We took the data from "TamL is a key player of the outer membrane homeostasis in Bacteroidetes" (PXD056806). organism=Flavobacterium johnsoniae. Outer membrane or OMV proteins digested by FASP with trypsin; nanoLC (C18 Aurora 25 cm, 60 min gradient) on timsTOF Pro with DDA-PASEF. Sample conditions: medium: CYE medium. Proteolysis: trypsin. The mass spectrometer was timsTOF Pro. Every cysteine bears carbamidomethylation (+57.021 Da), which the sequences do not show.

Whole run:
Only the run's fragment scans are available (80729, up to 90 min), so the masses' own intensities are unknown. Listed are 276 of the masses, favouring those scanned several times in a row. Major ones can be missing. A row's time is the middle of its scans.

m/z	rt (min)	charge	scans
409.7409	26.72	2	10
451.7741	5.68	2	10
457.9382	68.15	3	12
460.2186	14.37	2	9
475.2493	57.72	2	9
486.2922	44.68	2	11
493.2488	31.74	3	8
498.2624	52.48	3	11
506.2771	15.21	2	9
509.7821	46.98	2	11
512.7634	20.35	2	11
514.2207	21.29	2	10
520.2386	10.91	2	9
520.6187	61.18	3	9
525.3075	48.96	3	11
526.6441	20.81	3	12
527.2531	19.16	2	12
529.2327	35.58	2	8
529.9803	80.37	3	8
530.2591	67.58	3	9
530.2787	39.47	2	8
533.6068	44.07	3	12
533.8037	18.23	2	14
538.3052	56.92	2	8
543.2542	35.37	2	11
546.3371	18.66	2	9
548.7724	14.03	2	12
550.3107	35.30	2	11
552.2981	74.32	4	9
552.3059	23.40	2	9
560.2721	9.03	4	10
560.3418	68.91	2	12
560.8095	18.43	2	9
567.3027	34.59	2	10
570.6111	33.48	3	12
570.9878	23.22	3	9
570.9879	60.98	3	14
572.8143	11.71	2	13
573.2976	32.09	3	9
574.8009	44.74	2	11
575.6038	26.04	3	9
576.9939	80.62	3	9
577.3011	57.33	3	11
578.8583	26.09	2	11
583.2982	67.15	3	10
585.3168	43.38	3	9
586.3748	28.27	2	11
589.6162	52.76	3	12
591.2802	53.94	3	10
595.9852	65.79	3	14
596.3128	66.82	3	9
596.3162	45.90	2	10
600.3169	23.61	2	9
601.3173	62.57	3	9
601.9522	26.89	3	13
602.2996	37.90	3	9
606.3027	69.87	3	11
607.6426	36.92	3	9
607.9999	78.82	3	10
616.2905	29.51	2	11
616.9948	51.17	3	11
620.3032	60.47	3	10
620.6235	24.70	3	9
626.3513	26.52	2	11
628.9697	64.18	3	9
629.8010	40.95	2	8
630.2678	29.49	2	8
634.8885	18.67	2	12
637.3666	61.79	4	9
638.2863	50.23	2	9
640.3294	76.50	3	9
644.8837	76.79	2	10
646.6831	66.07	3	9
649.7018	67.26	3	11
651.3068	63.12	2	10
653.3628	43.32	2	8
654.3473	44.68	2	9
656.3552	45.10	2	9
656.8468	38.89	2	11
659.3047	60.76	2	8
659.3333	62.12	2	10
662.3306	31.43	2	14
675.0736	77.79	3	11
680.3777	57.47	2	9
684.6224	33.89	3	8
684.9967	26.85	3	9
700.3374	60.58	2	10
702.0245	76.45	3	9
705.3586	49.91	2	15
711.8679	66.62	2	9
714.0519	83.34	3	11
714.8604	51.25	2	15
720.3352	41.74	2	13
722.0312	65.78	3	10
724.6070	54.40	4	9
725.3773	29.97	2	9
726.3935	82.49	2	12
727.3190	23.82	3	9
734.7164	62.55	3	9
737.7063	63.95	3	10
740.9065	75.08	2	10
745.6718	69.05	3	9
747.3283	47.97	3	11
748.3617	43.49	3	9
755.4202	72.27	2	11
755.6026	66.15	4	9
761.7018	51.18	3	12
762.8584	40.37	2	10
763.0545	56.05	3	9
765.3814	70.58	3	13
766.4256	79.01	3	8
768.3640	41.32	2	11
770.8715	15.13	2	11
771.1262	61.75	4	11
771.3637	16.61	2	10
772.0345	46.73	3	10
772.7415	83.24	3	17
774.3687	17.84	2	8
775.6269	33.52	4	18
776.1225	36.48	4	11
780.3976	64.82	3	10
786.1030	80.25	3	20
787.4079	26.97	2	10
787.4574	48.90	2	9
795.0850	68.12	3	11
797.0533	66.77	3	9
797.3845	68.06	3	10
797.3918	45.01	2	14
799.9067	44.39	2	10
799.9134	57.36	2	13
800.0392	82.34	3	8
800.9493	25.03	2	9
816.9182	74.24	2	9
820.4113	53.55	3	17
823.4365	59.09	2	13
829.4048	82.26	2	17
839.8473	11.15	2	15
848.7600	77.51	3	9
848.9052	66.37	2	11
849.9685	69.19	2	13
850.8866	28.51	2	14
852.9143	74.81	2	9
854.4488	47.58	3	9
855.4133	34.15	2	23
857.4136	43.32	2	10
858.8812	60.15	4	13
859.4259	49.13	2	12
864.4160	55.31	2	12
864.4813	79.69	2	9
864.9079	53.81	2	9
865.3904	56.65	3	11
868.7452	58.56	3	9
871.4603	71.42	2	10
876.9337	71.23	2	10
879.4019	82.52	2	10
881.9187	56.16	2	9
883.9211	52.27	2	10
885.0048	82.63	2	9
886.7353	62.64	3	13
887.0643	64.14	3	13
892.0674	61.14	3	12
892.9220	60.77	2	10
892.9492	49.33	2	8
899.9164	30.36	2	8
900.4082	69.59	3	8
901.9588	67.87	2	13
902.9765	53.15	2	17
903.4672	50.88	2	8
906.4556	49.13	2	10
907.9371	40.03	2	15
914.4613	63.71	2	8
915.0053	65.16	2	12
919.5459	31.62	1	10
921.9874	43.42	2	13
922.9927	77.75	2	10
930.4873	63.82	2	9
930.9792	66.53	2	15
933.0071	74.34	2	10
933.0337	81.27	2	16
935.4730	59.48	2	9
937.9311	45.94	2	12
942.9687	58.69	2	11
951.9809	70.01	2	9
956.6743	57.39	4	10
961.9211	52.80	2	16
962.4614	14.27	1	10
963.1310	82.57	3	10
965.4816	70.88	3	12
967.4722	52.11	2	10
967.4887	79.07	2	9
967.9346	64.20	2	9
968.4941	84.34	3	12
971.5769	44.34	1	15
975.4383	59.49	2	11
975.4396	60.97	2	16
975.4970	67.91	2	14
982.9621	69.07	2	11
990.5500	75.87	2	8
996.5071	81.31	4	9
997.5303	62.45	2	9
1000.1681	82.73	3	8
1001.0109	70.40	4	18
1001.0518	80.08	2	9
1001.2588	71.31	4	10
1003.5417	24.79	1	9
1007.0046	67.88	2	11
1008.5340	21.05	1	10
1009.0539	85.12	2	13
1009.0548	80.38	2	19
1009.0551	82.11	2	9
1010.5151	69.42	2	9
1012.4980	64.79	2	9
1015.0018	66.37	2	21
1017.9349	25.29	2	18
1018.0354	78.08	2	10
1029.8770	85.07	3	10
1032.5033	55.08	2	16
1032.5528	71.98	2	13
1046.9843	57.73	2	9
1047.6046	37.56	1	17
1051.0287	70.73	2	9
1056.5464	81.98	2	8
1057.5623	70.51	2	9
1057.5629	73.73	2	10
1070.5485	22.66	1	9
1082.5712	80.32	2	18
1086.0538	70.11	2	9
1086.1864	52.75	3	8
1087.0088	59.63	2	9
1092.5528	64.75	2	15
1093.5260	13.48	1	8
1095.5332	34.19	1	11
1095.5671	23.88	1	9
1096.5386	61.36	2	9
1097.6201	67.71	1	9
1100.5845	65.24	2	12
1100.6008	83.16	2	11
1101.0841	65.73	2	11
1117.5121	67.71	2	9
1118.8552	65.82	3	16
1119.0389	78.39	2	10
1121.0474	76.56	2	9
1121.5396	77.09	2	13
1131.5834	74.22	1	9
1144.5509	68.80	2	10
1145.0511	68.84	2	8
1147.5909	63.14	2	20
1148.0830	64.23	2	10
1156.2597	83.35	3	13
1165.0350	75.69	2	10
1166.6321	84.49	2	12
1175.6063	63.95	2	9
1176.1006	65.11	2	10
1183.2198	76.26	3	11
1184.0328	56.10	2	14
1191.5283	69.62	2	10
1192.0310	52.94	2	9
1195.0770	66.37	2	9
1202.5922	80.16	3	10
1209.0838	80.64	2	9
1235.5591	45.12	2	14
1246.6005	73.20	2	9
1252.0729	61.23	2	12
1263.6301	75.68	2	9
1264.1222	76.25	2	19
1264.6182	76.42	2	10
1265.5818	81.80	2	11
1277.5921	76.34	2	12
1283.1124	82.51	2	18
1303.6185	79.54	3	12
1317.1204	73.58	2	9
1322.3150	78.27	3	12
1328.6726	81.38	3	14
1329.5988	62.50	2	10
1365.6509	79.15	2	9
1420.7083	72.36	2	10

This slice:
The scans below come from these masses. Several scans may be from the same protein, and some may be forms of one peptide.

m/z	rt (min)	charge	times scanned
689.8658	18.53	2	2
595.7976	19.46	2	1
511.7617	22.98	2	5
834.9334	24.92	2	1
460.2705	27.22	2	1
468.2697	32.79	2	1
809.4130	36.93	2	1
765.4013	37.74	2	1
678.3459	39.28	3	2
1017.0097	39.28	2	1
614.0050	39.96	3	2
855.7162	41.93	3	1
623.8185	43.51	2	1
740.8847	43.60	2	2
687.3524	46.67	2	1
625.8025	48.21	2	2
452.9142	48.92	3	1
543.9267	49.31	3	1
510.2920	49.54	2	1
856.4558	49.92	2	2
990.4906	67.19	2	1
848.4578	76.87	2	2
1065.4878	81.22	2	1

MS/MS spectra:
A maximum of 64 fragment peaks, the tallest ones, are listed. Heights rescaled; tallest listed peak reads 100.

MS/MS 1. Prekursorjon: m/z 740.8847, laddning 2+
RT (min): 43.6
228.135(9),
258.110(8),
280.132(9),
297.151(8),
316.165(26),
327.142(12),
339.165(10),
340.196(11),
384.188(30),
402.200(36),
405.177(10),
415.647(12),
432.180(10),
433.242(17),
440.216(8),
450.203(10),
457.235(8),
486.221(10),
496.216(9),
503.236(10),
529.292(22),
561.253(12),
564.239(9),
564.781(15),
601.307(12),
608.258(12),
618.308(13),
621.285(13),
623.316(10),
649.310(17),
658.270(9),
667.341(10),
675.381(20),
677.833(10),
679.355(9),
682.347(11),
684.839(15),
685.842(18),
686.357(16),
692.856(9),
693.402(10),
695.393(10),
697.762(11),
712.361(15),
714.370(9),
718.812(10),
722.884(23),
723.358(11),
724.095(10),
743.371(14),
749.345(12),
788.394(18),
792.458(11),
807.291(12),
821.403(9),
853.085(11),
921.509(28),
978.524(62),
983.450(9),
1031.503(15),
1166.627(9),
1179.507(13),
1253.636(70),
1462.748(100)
Match: INSSTGEVFIATNK [0.99]
From: Por secretion system C-terminal sorting domain-containing protein (SAMN05444388_109107, A0A1M5S303)
Identified fragments: 433.242 -> y4; 693.402 -> y6; 792.458 -> y7; 921.509 -> y8; 978.524 -> y9; 1166.627 -> y11; 1253.636 -> y12; 228.135 -> b2; 402.200 -> b4; 529.292 -> y5-NH3; 675.381 -> y6-H2O; 618.308 -> y12-H2O++; 297.151 -> b3-H2O; 384.188 -> b4-H2O; 486.221 -> b5-NH3; 1031.503 -> b10-NH3

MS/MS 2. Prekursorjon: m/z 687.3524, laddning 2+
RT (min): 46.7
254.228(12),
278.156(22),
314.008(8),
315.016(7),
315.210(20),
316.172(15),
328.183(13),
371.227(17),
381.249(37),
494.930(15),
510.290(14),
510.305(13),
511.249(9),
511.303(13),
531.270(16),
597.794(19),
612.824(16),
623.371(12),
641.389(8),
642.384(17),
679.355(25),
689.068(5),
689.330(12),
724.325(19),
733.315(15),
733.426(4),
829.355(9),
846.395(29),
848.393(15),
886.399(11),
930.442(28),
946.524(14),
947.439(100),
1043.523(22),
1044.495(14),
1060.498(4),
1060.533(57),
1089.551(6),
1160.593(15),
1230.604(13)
Match: VDVITINDEEAR [0.90]
From: Sugar or nucleoside kinase, ribokinase family (SAMN05444388_101810, A0A1M5HDD8)
Identified fragments: 733.315 -> y6; 846.395 -> y7; 947.439 -> y8; 1060.533 -> y9; 641.389 -> b6; 510.290 -> b5-H2O; 623.371 -> b6-H2O

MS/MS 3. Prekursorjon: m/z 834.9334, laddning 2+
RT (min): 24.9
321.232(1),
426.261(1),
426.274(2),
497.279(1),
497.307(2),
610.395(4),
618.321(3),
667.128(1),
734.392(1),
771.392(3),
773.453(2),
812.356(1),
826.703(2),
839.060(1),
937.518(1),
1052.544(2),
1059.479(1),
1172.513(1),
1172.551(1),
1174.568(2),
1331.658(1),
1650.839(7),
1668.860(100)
Match: KPISAIYYDGEKER [0.90]
From: Topoisomerase-4 subunit A (SAMN05444388_105220, A0A1M5P390)
Identified fragments: 618.321 -> y5; 1059.479 -> y8; 1172.551 -> y9; 426.274 -> b4; 497.307 -> b5; 610.395 -> b6; 773.453 -> b7; 321.232 -> b3-H2O; 1668.860 -> precursor

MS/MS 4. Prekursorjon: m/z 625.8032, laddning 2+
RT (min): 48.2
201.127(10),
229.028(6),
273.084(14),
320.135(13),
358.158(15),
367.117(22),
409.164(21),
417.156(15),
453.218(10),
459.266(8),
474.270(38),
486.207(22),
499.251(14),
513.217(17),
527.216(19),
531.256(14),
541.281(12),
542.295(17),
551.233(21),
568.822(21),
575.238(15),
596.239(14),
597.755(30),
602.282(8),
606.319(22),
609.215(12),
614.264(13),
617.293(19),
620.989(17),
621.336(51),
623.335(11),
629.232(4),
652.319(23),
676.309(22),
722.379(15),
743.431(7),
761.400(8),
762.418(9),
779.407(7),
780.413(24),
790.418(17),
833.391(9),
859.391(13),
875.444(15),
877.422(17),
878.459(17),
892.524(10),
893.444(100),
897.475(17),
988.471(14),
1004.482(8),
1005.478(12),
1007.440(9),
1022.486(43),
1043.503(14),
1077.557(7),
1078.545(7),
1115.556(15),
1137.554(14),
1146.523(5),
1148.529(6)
Match: DLENGTFEVAR [0.99]
From: Proline--tRNA ligase (proS, A5FA31)
Identified fragments: 474.270 -> y4; 621.336 -> y5; 722.379 -> y6; 779.407 -> y7; 893.444 -> y8; 1022.486 -> y9; 358.158 -> b3; 761.400 -> y7-H2O; 875.444 -> y8-H2O; 1004.482 -> y9-H2O; 1005.478 -> y9-NH3; 201.127 -> a2; 617.293 -> precursor-NH3++

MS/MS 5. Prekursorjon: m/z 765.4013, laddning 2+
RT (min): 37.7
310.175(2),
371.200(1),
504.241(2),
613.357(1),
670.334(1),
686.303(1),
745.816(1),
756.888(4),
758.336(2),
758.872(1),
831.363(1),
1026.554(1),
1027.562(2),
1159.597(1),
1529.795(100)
Match: RVDVITINDEEAR [0.60]
From: Sugar or nucleoside kinase, ribokinase family (SAMN05444388_101810, A0A1M5HDD8), if the peptide is right
Identified fragments: 504.241 -> y4; 1159.597 -> y10; 371.200 -> b3; 1026.554 -> b9; 756.888 -> precursor-NH3++; 1529.795 -> precursor; 1027.562 -> b9 13C

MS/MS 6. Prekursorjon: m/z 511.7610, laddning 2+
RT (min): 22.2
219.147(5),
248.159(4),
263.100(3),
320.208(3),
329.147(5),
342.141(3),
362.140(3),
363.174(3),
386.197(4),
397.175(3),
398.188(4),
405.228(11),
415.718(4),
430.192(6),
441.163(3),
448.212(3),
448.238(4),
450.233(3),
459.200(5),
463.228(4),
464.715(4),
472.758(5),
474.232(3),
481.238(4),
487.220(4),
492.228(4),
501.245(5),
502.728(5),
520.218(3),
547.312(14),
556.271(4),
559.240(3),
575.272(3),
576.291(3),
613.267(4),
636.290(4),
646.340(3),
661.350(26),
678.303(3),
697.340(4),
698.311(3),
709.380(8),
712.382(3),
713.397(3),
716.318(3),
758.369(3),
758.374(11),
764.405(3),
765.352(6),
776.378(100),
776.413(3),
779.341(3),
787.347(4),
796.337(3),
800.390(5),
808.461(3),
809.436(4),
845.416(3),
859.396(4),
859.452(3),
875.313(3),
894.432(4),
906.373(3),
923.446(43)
Match: VFDNVEATK [0.99]
From: Topoisomerase-4 subunit A (SAMN05444388_105220, A0A1M5P390)
Identified fragments: 248.159 -> y2; 448.238 -> y4; 547.312 -> y5; 661.350 -> y6; 776.378 -> y7; 923.446 -> y8; 758.369 -> y7-H2O; 219.147 -> a2; 263.100 -> internal FD; 329.147 -> internal DNV

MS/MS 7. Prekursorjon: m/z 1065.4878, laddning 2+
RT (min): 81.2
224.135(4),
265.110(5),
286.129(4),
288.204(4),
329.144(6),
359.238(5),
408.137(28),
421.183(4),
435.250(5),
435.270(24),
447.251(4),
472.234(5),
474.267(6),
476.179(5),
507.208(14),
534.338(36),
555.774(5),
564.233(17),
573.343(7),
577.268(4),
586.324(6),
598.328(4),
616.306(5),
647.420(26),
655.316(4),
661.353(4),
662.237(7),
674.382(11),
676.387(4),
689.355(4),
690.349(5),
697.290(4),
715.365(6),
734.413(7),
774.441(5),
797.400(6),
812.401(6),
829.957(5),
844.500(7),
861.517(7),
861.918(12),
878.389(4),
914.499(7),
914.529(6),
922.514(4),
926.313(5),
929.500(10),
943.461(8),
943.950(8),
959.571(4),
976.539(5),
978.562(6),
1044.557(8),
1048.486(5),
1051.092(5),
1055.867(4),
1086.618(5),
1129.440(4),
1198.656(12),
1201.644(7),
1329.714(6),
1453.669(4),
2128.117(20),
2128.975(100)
Match: DEYVGDCSDIDDVIVFLR [0.99]
From: Topoisomerase-4 subunit A (SAMN05444388_105220, A0A1M5P390)
Identified fragments: 288.204 -> y2; 435.270 -> y3; 534.338 -> y4; 647.420 -> y5; 861.517 -> y7; 976.539 -> y8; 812.401 -> y14++; 861.918 -> y15++; 943.461 -> y16++; 408.137 -> b3; 507.208 -> b4; 564.233 -> b5; 926.313 -> b8; 844.500 -> y7-NH3; 476.179 -> internal CSDI

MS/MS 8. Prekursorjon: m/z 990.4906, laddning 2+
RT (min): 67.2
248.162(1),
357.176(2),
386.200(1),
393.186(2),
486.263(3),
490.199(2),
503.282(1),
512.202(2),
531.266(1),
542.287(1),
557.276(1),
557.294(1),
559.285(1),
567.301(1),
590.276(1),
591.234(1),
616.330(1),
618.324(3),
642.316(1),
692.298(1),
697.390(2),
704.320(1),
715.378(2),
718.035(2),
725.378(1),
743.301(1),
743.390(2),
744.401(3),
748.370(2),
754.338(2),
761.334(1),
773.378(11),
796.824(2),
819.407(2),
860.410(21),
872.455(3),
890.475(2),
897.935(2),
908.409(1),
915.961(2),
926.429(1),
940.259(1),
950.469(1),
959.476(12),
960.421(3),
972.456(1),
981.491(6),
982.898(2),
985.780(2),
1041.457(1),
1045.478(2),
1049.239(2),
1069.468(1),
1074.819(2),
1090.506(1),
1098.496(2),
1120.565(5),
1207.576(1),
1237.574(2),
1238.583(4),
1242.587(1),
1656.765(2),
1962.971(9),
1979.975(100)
Match: IGTVDSGIFMVSPNGQETK [0.90]
From: Por secretion system C-terminal sorting domain-containing protein (SAMN05444388_109107, A0A1M5S303)
Identified fragments: 248.162 -> y2; 773.378 -> y7; 860.410 -> y8; 959.476 -> y9; 1090.506 -> y10; 1237.574 -> y11; 486.263 -> b5; 743.390 -> b8; 890.475 -> b9; 1120.565 -> b11; 725.378 -> b8-H2O; 872.455 -> b9-H2O; 981.491 -> precursor-H2O++; 1979.975 -> precursor

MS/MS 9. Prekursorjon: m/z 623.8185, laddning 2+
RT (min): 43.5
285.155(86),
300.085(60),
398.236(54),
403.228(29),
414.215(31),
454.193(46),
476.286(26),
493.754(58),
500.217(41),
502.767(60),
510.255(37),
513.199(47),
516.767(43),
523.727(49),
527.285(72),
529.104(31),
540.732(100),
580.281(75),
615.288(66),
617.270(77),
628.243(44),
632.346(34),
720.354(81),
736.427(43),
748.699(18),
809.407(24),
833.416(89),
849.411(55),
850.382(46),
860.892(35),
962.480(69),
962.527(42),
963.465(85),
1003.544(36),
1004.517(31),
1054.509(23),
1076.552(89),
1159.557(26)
Match: NGILEEDSITR [0.90]
From: Candidate beta-D-/alpha-L glycosyltransferase Glycosyltransferase family 2 (Fjoh_0318, A5FN69)
Identified fragments: 476.286 -> y4; 720.354 -> y6; 849.411 -> y7; 962.480 -> y8; 285.155 -> b3; 398.236 -> b4; 527.285 -> b5; 510.255 -> b5-NH3; 1054.509 -> b10-H2O

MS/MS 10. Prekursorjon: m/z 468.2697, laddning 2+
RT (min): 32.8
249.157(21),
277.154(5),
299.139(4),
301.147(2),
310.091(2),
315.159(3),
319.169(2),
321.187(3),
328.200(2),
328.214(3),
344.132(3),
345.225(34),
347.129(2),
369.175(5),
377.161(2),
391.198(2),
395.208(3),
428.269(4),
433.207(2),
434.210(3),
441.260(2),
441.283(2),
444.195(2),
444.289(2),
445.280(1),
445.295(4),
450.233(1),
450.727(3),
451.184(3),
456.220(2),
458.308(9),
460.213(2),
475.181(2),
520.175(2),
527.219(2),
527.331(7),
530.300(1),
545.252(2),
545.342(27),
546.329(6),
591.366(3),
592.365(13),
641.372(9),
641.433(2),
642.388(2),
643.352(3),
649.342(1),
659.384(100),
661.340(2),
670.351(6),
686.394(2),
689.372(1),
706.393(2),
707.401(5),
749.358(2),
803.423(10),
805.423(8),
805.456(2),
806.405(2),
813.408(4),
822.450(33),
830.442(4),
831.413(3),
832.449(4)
Match: LYNSLAVR [0.99]
From: T9SS C-terminal target domain-containing protein (Fjoh_3194, A5FF07)
Identified fragments: 345.225 -> y3; 458.308 -> y4; 545.342 -> y5; 659.384 -> y6; 822.450 -> y7; 277.154 -> b2; 391.198 -> b3; 328.200 -> y3-NH3; 441.283 -> y4-NH3; 527.331 -> y5-H2O; 641.372 -> y6-H2O; 321.187 -> y6-H2O++; 805.423 -> y7-NH3; 249.157 -> a2

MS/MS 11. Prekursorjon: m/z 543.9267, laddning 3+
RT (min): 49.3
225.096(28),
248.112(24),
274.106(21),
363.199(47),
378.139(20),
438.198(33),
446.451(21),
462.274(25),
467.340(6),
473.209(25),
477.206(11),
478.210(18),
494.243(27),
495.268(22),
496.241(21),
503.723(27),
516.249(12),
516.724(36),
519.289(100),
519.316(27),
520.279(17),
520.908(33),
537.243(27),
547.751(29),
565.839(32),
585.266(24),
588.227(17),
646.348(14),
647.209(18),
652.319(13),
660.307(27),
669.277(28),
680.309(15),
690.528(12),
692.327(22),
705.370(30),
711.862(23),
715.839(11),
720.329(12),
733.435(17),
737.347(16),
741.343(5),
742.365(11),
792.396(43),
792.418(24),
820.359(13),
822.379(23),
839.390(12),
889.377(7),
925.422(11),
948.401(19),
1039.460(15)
Match: QEHVWGTSWGVSTR [0.90]
From: Proline--tRNA ligase (proS, A5FA31)
Identified fragments: 363.199 -> y3; 462.274 -> y4; 519.289 -> y5; 705.370 -> y6; 792.396 -> y7; 494.243 -> b4; 680.309 -> b5; 737.347 -> b6; 925.422 -> b8; 742.365 -> y13-H2O++; 378.139 -> b3-NH3; 477.206 -> b4-NH3; 820.359 -> b7-H2O; 652.319 -> a5

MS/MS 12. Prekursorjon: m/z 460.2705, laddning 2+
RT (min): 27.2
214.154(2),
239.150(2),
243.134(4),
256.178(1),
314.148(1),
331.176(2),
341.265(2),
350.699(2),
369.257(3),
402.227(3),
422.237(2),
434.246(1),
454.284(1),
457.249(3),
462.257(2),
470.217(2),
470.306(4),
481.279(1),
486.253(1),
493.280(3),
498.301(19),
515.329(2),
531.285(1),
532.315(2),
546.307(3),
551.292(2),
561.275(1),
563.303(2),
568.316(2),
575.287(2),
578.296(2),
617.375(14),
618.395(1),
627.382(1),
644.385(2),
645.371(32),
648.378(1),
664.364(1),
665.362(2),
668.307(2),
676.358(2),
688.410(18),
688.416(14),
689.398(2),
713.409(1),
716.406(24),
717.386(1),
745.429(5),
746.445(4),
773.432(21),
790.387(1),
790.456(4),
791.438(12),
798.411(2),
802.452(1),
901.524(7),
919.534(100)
Match: VRIEFAGK [0.99]
From: T9SS C-terminal target domain-containing protein (Fjoh_3194, A5FF07)
Identified fragments: 422.237 -> y4; 551.292 -> y5; 664.364 -> y6; 256.178 -> b2; 369.257 -> b3; 498.301 -> b4; 645.371 -> b5; 716.406 -> b6; 773.432 -> b7; 802.452 -> y7-H2O; 402.227 -> y7-NH3++; 239.150 -> b2-NH3; 481.279 -> b4-NH3; 341.265 -> a3; 470.306 -> a4; 617.375 -> a5; 688.410 -> a6; 745.429 -> a7; 919.534 -> precursor

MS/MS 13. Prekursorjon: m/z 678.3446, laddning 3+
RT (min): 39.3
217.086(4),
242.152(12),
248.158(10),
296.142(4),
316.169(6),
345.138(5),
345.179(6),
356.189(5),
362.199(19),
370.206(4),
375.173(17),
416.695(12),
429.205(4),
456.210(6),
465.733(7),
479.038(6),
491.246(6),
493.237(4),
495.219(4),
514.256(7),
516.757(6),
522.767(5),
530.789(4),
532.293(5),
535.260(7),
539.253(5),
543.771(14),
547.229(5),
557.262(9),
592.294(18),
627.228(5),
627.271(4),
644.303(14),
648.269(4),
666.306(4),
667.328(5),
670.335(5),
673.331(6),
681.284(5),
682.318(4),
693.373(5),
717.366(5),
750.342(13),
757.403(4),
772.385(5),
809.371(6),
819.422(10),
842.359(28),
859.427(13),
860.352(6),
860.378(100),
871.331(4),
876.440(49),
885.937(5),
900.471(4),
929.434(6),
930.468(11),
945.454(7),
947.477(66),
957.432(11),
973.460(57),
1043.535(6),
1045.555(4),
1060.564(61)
Match: SESKDANQILAGNITENTK [0.99]
From: T9SS C-terminal target domain-containing protein (Fjoh_3194, A5FF07)
Identified fragments: 248.158 -> y2; 362.199 -> y3; 491.246 -> y4; 592.294 -> y5; 819.422 -> y7; 876.440 -> y8; 947.477 -> y9; 1060.564 -> y10; 530.789 -> y10++; 547.229 -> b5; 860.378 -> b8; 973.460 -> b9; 543.771 -> b10++; 345.179 -> y3-NH3; 859.427 -> y8-NH3; 930.468 -> y9-NH3; 465.733 -> y9-NH3++; 1043.535 -> y10-NH3; 900.471 -> y17-NH3++; 842.359 -> b8-H2O; 535.260 -> b10-NH3++; 242.152 -> internal QI; 345.138 -> internal TEN

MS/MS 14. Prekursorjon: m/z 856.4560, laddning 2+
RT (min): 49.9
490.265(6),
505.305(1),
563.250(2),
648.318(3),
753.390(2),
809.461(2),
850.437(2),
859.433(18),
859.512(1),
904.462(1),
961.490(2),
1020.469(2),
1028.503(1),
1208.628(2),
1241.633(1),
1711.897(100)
Match: LYVNREEGFVGTSLK [0.90]
From: Topoisomerase-4 subunit A (SAMN05444388_105220, A0A1M5P390)
Identified fragments: 505.305 -> y5; 490.265 -> b4; 904.462 -> b7; 961.490 -> b8; 1711.897 -> precursor

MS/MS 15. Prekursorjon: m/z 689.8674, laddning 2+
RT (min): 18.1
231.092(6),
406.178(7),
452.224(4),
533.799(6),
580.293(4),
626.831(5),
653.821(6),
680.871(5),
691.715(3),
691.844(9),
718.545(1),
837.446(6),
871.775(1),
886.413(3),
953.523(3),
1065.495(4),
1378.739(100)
Match: KGEHGALLFHNR [0.90]
From: Sugar or nucleoside kinase, ribokinase family (SAMN05444388_101810, A0A1M5HDD8)
Identified fragments: 452.224 -> b4; 580.293 -> b6; 953.523 -> b9; 680.871 -> precursor-H2O++; 1378.739 -> precursor

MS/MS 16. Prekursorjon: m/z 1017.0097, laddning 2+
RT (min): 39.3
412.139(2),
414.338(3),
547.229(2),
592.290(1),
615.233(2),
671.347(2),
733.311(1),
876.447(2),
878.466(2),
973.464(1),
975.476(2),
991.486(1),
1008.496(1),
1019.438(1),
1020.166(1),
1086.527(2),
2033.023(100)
Same neutral mass as scan 13, at another charge and at about the same time. The peaks in common include scan 13's b5, b9, y5 and y8.
Match: SESKDANQILAGNITENTK [0.90]
From: T9SS C-terminal target domain-containing protein (Fjoh_3194, A5FF07)
Identified fragments: 592.290 -> y5; 876.447 -> y8; 547.229 -> b5; 973.464 -> b9; 1086.527 -> b10; 1008.496 -> precursor-NH3++

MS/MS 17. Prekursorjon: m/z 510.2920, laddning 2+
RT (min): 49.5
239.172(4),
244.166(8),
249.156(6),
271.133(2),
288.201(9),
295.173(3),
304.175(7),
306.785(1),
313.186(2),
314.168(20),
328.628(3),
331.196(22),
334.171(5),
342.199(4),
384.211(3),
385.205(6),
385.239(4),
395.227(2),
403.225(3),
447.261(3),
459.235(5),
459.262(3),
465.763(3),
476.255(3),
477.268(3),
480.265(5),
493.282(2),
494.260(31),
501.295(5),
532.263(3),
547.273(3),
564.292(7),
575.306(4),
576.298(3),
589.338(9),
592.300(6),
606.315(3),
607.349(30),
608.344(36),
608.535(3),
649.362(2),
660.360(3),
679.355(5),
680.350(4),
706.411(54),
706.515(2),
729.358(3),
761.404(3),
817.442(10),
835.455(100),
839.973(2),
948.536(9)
Match: ALEVLYSPK [0.99]
From: Topoisomerase-4 subunit A (SAMN05444388_105220, A0A1M5P390)
Identified fragments: 244.166 -> y2; 331.196 -> y3; 494.260 -> y4; 607.349 -> y5; 304.175 -> y5++; 706.411 -> y6; 835.455 -> y7; 948.536 -> y8; 314.168 -> b3; 313.186 -> y3-H2O; 476.255 -> y4-H2O; 589.338 -> y5-H2O; 295.173 -> y5-H2O++; 817.442 -> y7-H2O; 465.763 -> y8-H2O++; 395.227 -> b4-H2O; 342.199 -> internal LEV

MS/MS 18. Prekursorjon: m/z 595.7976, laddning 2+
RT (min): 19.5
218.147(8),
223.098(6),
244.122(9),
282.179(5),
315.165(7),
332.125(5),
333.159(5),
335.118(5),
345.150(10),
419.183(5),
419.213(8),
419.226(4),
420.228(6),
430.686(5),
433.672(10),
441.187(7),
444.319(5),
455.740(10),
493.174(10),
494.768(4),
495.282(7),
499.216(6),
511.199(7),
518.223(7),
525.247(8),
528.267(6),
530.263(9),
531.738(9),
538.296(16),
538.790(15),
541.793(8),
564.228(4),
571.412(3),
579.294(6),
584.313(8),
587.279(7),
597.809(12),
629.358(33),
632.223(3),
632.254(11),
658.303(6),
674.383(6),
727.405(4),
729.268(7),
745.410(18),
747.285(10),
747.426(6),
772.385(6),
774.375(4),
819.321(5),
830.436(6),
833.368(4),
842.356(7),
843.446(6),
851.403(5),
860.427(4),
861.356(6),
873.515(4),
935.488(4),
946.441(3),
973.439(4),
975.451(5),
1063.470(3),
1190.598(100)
Match: DSDKADDLIAK [0.99]
From: Topoisomerase-4 subunit A (SAMN05444388_105220, A0A1M5P390)
Identified fragments: 218.147 -> y2; 444.319 -> y4; 674.383 -> y6; 745.410 -> y7; 873.515 -> y8; 494.768 -> y9++; 632.254 -> b6; 747.285 -> b7; 430.686 -> b8++; 973.439 -> b9; 727.405 -> y7-H2O; 499.216 -> b5-H2O; 729.268 -> b7-H2O; 842.356 -> b8-H2O; 587.279 -> precursor-NH3++; 1190.598 -> precursor

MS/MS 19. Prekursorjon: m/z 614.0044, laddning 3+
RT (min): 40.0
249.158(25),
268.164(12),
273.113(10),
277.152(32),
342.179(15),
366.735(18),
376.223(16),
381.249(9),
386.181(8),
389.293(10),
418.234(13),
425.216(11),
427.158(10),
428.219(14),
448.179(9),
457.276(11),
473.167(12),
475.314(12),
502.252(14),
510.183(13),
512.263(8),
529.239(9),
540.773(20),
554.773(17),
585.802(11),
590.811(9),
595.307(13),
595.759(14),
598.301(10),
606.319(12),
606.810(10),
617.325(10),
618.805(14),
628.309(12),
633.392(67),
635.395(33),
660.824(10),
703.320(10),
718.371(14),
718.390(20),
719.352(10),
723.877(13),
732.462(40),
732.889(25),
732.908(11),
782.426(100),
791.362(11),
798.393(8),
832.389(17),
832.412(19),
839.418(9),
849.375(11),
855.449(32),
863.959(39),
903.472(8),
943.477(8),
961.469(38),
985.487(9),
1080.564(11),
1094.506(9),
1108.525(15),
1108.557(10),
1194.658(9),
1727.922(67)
Match: LYVNREEGFVGTSLKK [0.90]
From: Topoisomerase-4 subunit A (SAMN05444388_105220, A0A1M5P390)
Identified fragments: 633.392 -> y6; 732.462 -> y7; 366.735 -> y7++; 732.889 -> y13++; 782.426 -> y14++; 863.959 -> y15++; 277.152 -> b2; 376.223 -> b3; 961.469 -> b8; 1108.557 -> b9; 554.773 -> b9++; 723.877 -> y13-H2O++; 855.449 -> y15-NH3++; 943.477 -> b8-H2O; 595.307 -> b10-H2O++; 249.158 -> a2; 529.239 -> internal NREE

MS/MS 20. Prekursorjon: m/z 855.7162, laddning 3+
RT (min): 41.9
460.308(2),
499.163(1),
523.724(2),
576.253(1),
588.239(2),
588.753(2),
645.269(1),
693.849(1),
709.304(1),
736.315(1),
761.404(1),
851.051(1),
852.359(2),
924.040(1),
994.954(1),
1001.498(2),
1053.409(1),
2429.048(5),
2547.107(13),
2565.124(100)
Match: HFEGQHFYENQEEEGEDVITK [0.90]
From: Topoisomerase-4 subunit A (SAMN05444388_105220, A0A1M5P390)
Identified fragments: 460.308 -> y4; 761.404 -> y7; 736.315 -> b6; 523.724 -> b8++; 588.239 -> b9++; 645.269 -> b10++; 709.304 -> b11++; 1053.409 -> b17++; 1001.498 -> y9-H2O; 2565.124 -> precursor

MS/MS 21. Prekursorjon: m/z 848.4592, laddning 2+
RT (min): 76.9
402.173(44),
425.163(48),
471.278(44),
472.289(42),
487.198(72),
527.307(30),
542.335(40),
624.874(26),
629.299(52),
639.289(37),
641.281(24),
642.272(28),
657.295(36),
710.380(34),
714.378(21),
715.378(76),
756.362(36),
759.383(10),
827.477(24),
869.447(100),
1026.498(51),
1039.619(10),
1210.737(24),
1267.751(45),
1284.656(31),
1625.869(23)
Match: AGDWGGLVILGDAPINK [0.90]
From: T9SS C-terminal target domain-containing protein (Fjoh_3194, A5FF07)
Identified fragments: 542.335 -> y5; 714.378 -> y7; 827.477 -> y8; 1039.619 -> y10; 487.198 -> b5; 657.295 -> b7; 756.362 -> b8; 869.447 -> b9; 624.874 -> y13-H2O++; 639.289 -> b7-H2O

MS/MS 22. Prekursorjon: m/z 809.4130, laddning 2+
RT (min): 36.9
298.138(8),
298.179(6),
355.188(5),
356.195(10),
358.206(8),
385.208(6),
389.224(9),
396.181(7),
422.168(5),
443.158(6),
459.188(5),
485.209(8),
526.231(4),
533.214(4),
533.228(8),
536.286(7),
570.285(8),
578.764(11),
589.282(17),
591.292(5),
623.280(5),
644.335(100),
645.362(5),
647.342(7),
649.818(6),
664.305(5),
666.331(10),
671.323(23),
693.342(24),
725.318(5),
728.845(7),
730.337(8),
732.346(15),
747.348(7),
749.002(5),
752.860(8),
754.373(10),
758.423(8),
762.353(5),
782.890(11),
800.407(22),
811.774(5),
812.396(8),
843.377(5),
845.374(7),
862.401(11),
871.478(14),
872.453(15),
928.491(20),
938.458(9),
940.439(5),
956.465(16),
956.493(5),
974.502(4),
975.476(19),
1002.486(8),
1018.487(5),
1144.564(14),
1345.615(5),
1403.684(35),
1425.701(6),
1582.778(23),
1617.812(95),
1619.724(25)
Match: ITTGTDTGNLPSADVR [0.90]
From: Por secretion system C-terminal sorting domain-containing protein (SAMN05444388_109107, A0A1M5S303)
Identified fragments: 644.335 -> y6; 871.478 -> y8; 928.491 -> y9; 1144.564 -> y11; 1403.684 -> y14; 752.860 -> y15++; 589.282 -> b6; 747.348 -> b8; 693.342 -> y14-H2O++; 298.179 -> b3-H2O; 843.377 -> b9-H2O; 956.465 -> b10-H2O; 1425.701 -> b15-H2O; 800.407 -> precursor-H2O++; 1617.812 -> precursor

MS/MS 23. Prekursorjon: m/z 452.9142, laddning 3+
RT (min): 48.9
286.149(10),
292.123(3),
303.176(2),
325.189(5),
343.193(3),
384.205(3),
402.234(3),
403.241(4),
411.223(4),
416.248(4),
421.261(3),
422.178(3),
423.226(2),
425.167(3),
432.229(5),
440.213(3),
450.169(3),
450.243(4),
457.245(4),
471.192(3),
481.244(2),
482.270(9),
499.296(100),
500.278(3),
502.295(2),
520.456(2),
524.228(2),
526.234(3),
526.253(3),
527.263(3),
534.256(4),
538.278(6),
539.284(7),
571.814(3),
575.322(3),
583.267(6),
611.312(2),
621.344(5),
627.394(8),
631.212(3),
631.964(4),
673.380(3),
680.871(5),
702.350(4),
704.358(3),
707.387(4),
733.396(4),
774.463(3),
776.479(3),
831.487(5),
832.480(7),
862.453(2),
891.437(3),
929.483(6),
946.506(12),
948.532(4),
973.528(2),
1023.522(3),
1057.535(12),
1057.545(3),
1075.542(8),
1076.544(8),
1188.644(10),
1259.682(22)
Match: PAIEDGFKPVQR [0.99]
From: Topoisomerase-4 subunit A (SAMN05444388_105220, A0A1M5P390)
Identified fragments: 303.176 -> y2; 499.296 -> y4; 627.394 -> y5; 774.463 -> y6; 831.487 -> y7; 416.248 -> y7++; 946.506 -> y8; 1075.542 -> y9; 538.278 -> y9++; 1188.644 -> y10; 1259.682 -> y11; 411.223 -> b4; 526.253 -> b5; 583.267 -> b6; 286.149 -> y2-NH3; 482.270 -> y4-NH3; 929.483 -> y8-NH3; 1057.545 -> y9-H2O; 621.344 -> y11-H2O++; 325.189 -> internal PVQ; 1076.544 -> y9 13C

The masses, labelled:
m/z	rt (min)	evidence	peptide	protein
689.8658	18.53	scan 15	KGEHGALLFHNR	Sugar or nucleoside kinase, ribokinase family (A0A1M5HDD8)
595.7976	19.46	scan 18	DSDKADDLIAK	Topoisomerase-4 subunit A (A0A1M5P390)
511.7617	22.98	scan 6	VFDNVEATK	Topoisomerase-4 subunit A (A0A1M5P390)
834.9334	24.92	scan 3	KPISAIYYDGEKER	Topoisomerase-4 subunit A (A0A1M5P390)
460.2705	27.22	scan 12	VRIEFAGK	T9SS C-terminal target domain-containing protein (A5FF07)
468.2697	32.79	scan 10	LYNSLAVR	T9SS C-terminal target domain-containing protein (A5FF07)
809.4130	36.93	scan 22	ITTGTDTGNLPSADVR	Por secretion system C-terminal sorting domain-containing protein (A0A1M5S303)
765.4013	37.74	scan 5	RVDVITINDEEAR (uncertain)	Sugar or nucleoside kinase, ribokinase family (A0A1M5HDD8), if the peptide is right
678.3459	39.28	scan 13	SESKDANQILAGNITENTK	T9SS C-terminal target domain-containing protein (A5FF07)
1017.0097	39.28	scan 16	SESKDANQILAGNITENTK	T9SS C-terminal target domain-containing protein (A5FF07)
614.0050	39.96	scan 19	LYVNREEGFVGTSLKK	Topoisomerase-4 subunit A (A0A1M5P390)
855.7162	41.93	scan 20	HFEGQHFYENQEEEGEDVITK	Topoisomerase-4 subunit A (A0A1M5P390)
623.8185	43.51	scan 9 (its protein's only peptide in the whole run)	NGILEEDSITR	Candidate beta-D-/alpha-L glycosyltransferase Glycosyltransferase family 2 (A5FN69) (rests on one peptide)
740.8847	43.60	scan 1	INSSTGEVFIATNK	Por secretion system C-terminal sorting domain-containing protein (A0A1M5S303)
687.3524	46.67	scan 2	VDVITINDEEAR	Sugar or nucleoside kinase, ribokinase family (A0A1M5HDD8)
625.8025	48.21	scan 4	DLENGTFEVAR	proS
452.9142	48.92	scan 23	PAIEDGFKPVQR	Topoisomerase-4 subunit A (A0A1M5P390)
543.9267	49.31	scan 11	QEHVWGTSWGVSTR	proS
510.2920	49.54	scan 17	ALEVLYSPK	Topoisomerase-4 subunit A (A0A1M5P390)
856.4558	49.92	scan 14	LYVNREEGFVGTSLK	Topoisomerase-4 subunit A (A0A1M5P390)
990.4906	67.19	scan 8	IGTVDSGIFMVSPNGQETK	Por secretion system C-terminal sorting domain-containing protein (A0A1M5S303)
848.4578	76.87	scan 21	AGDWGGLVILGDAPINK	T9SS C-terminal target domain-containing protein (A5FF07)
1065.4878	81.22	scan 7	DEYVGDCSDIDDVIVFLR	Topoisomerase-4 subunit A (A0A1M5P390)

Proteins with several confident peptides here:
- Scans 1, 8 and 22: 3 peptides of Por secretion system C-terminal sorting domain-containing protein (SAMN05444388_109107, A0A1M5S303). These scans cover residues 515-530, 598-616 and 636-649 of its 752 residues.
- Scans 2 and 15: 2 peptides of Sugar or nucleoside kinase, ribokinase family (SAMN05444388_101810, A0A1M5HDD8). These scans cover residues 168-179 and 206-217 of its 307 residues. Scan 5 may belong here too.
- Scans 3, 6, 7, 14, 17, 18, 19, 20 and 23: 9 peptides of Topoisomerase-4 subunit A (SAMN05444388_105220, A0A1M5P390). These scans cover residues 41-61, 84-95, 173-181, 465-475, 517-525, 533-566 and 771-784 of its 906 residues.
- Scans 4 and 11: 2 peptides of Proline--tRNA ligase (proS, A5FA31). These scans cover residues 264-277 and 368-378 of its 492 residues.
- Scans 10, 12, 13, 16 and 21: 4 peptides of T9SS C-terminal target domain-containing protein (Fjoh_3194, A5FF07). These scans cover residues 43-61, 129-145, 178-185 and 252-259 of its 429 residues.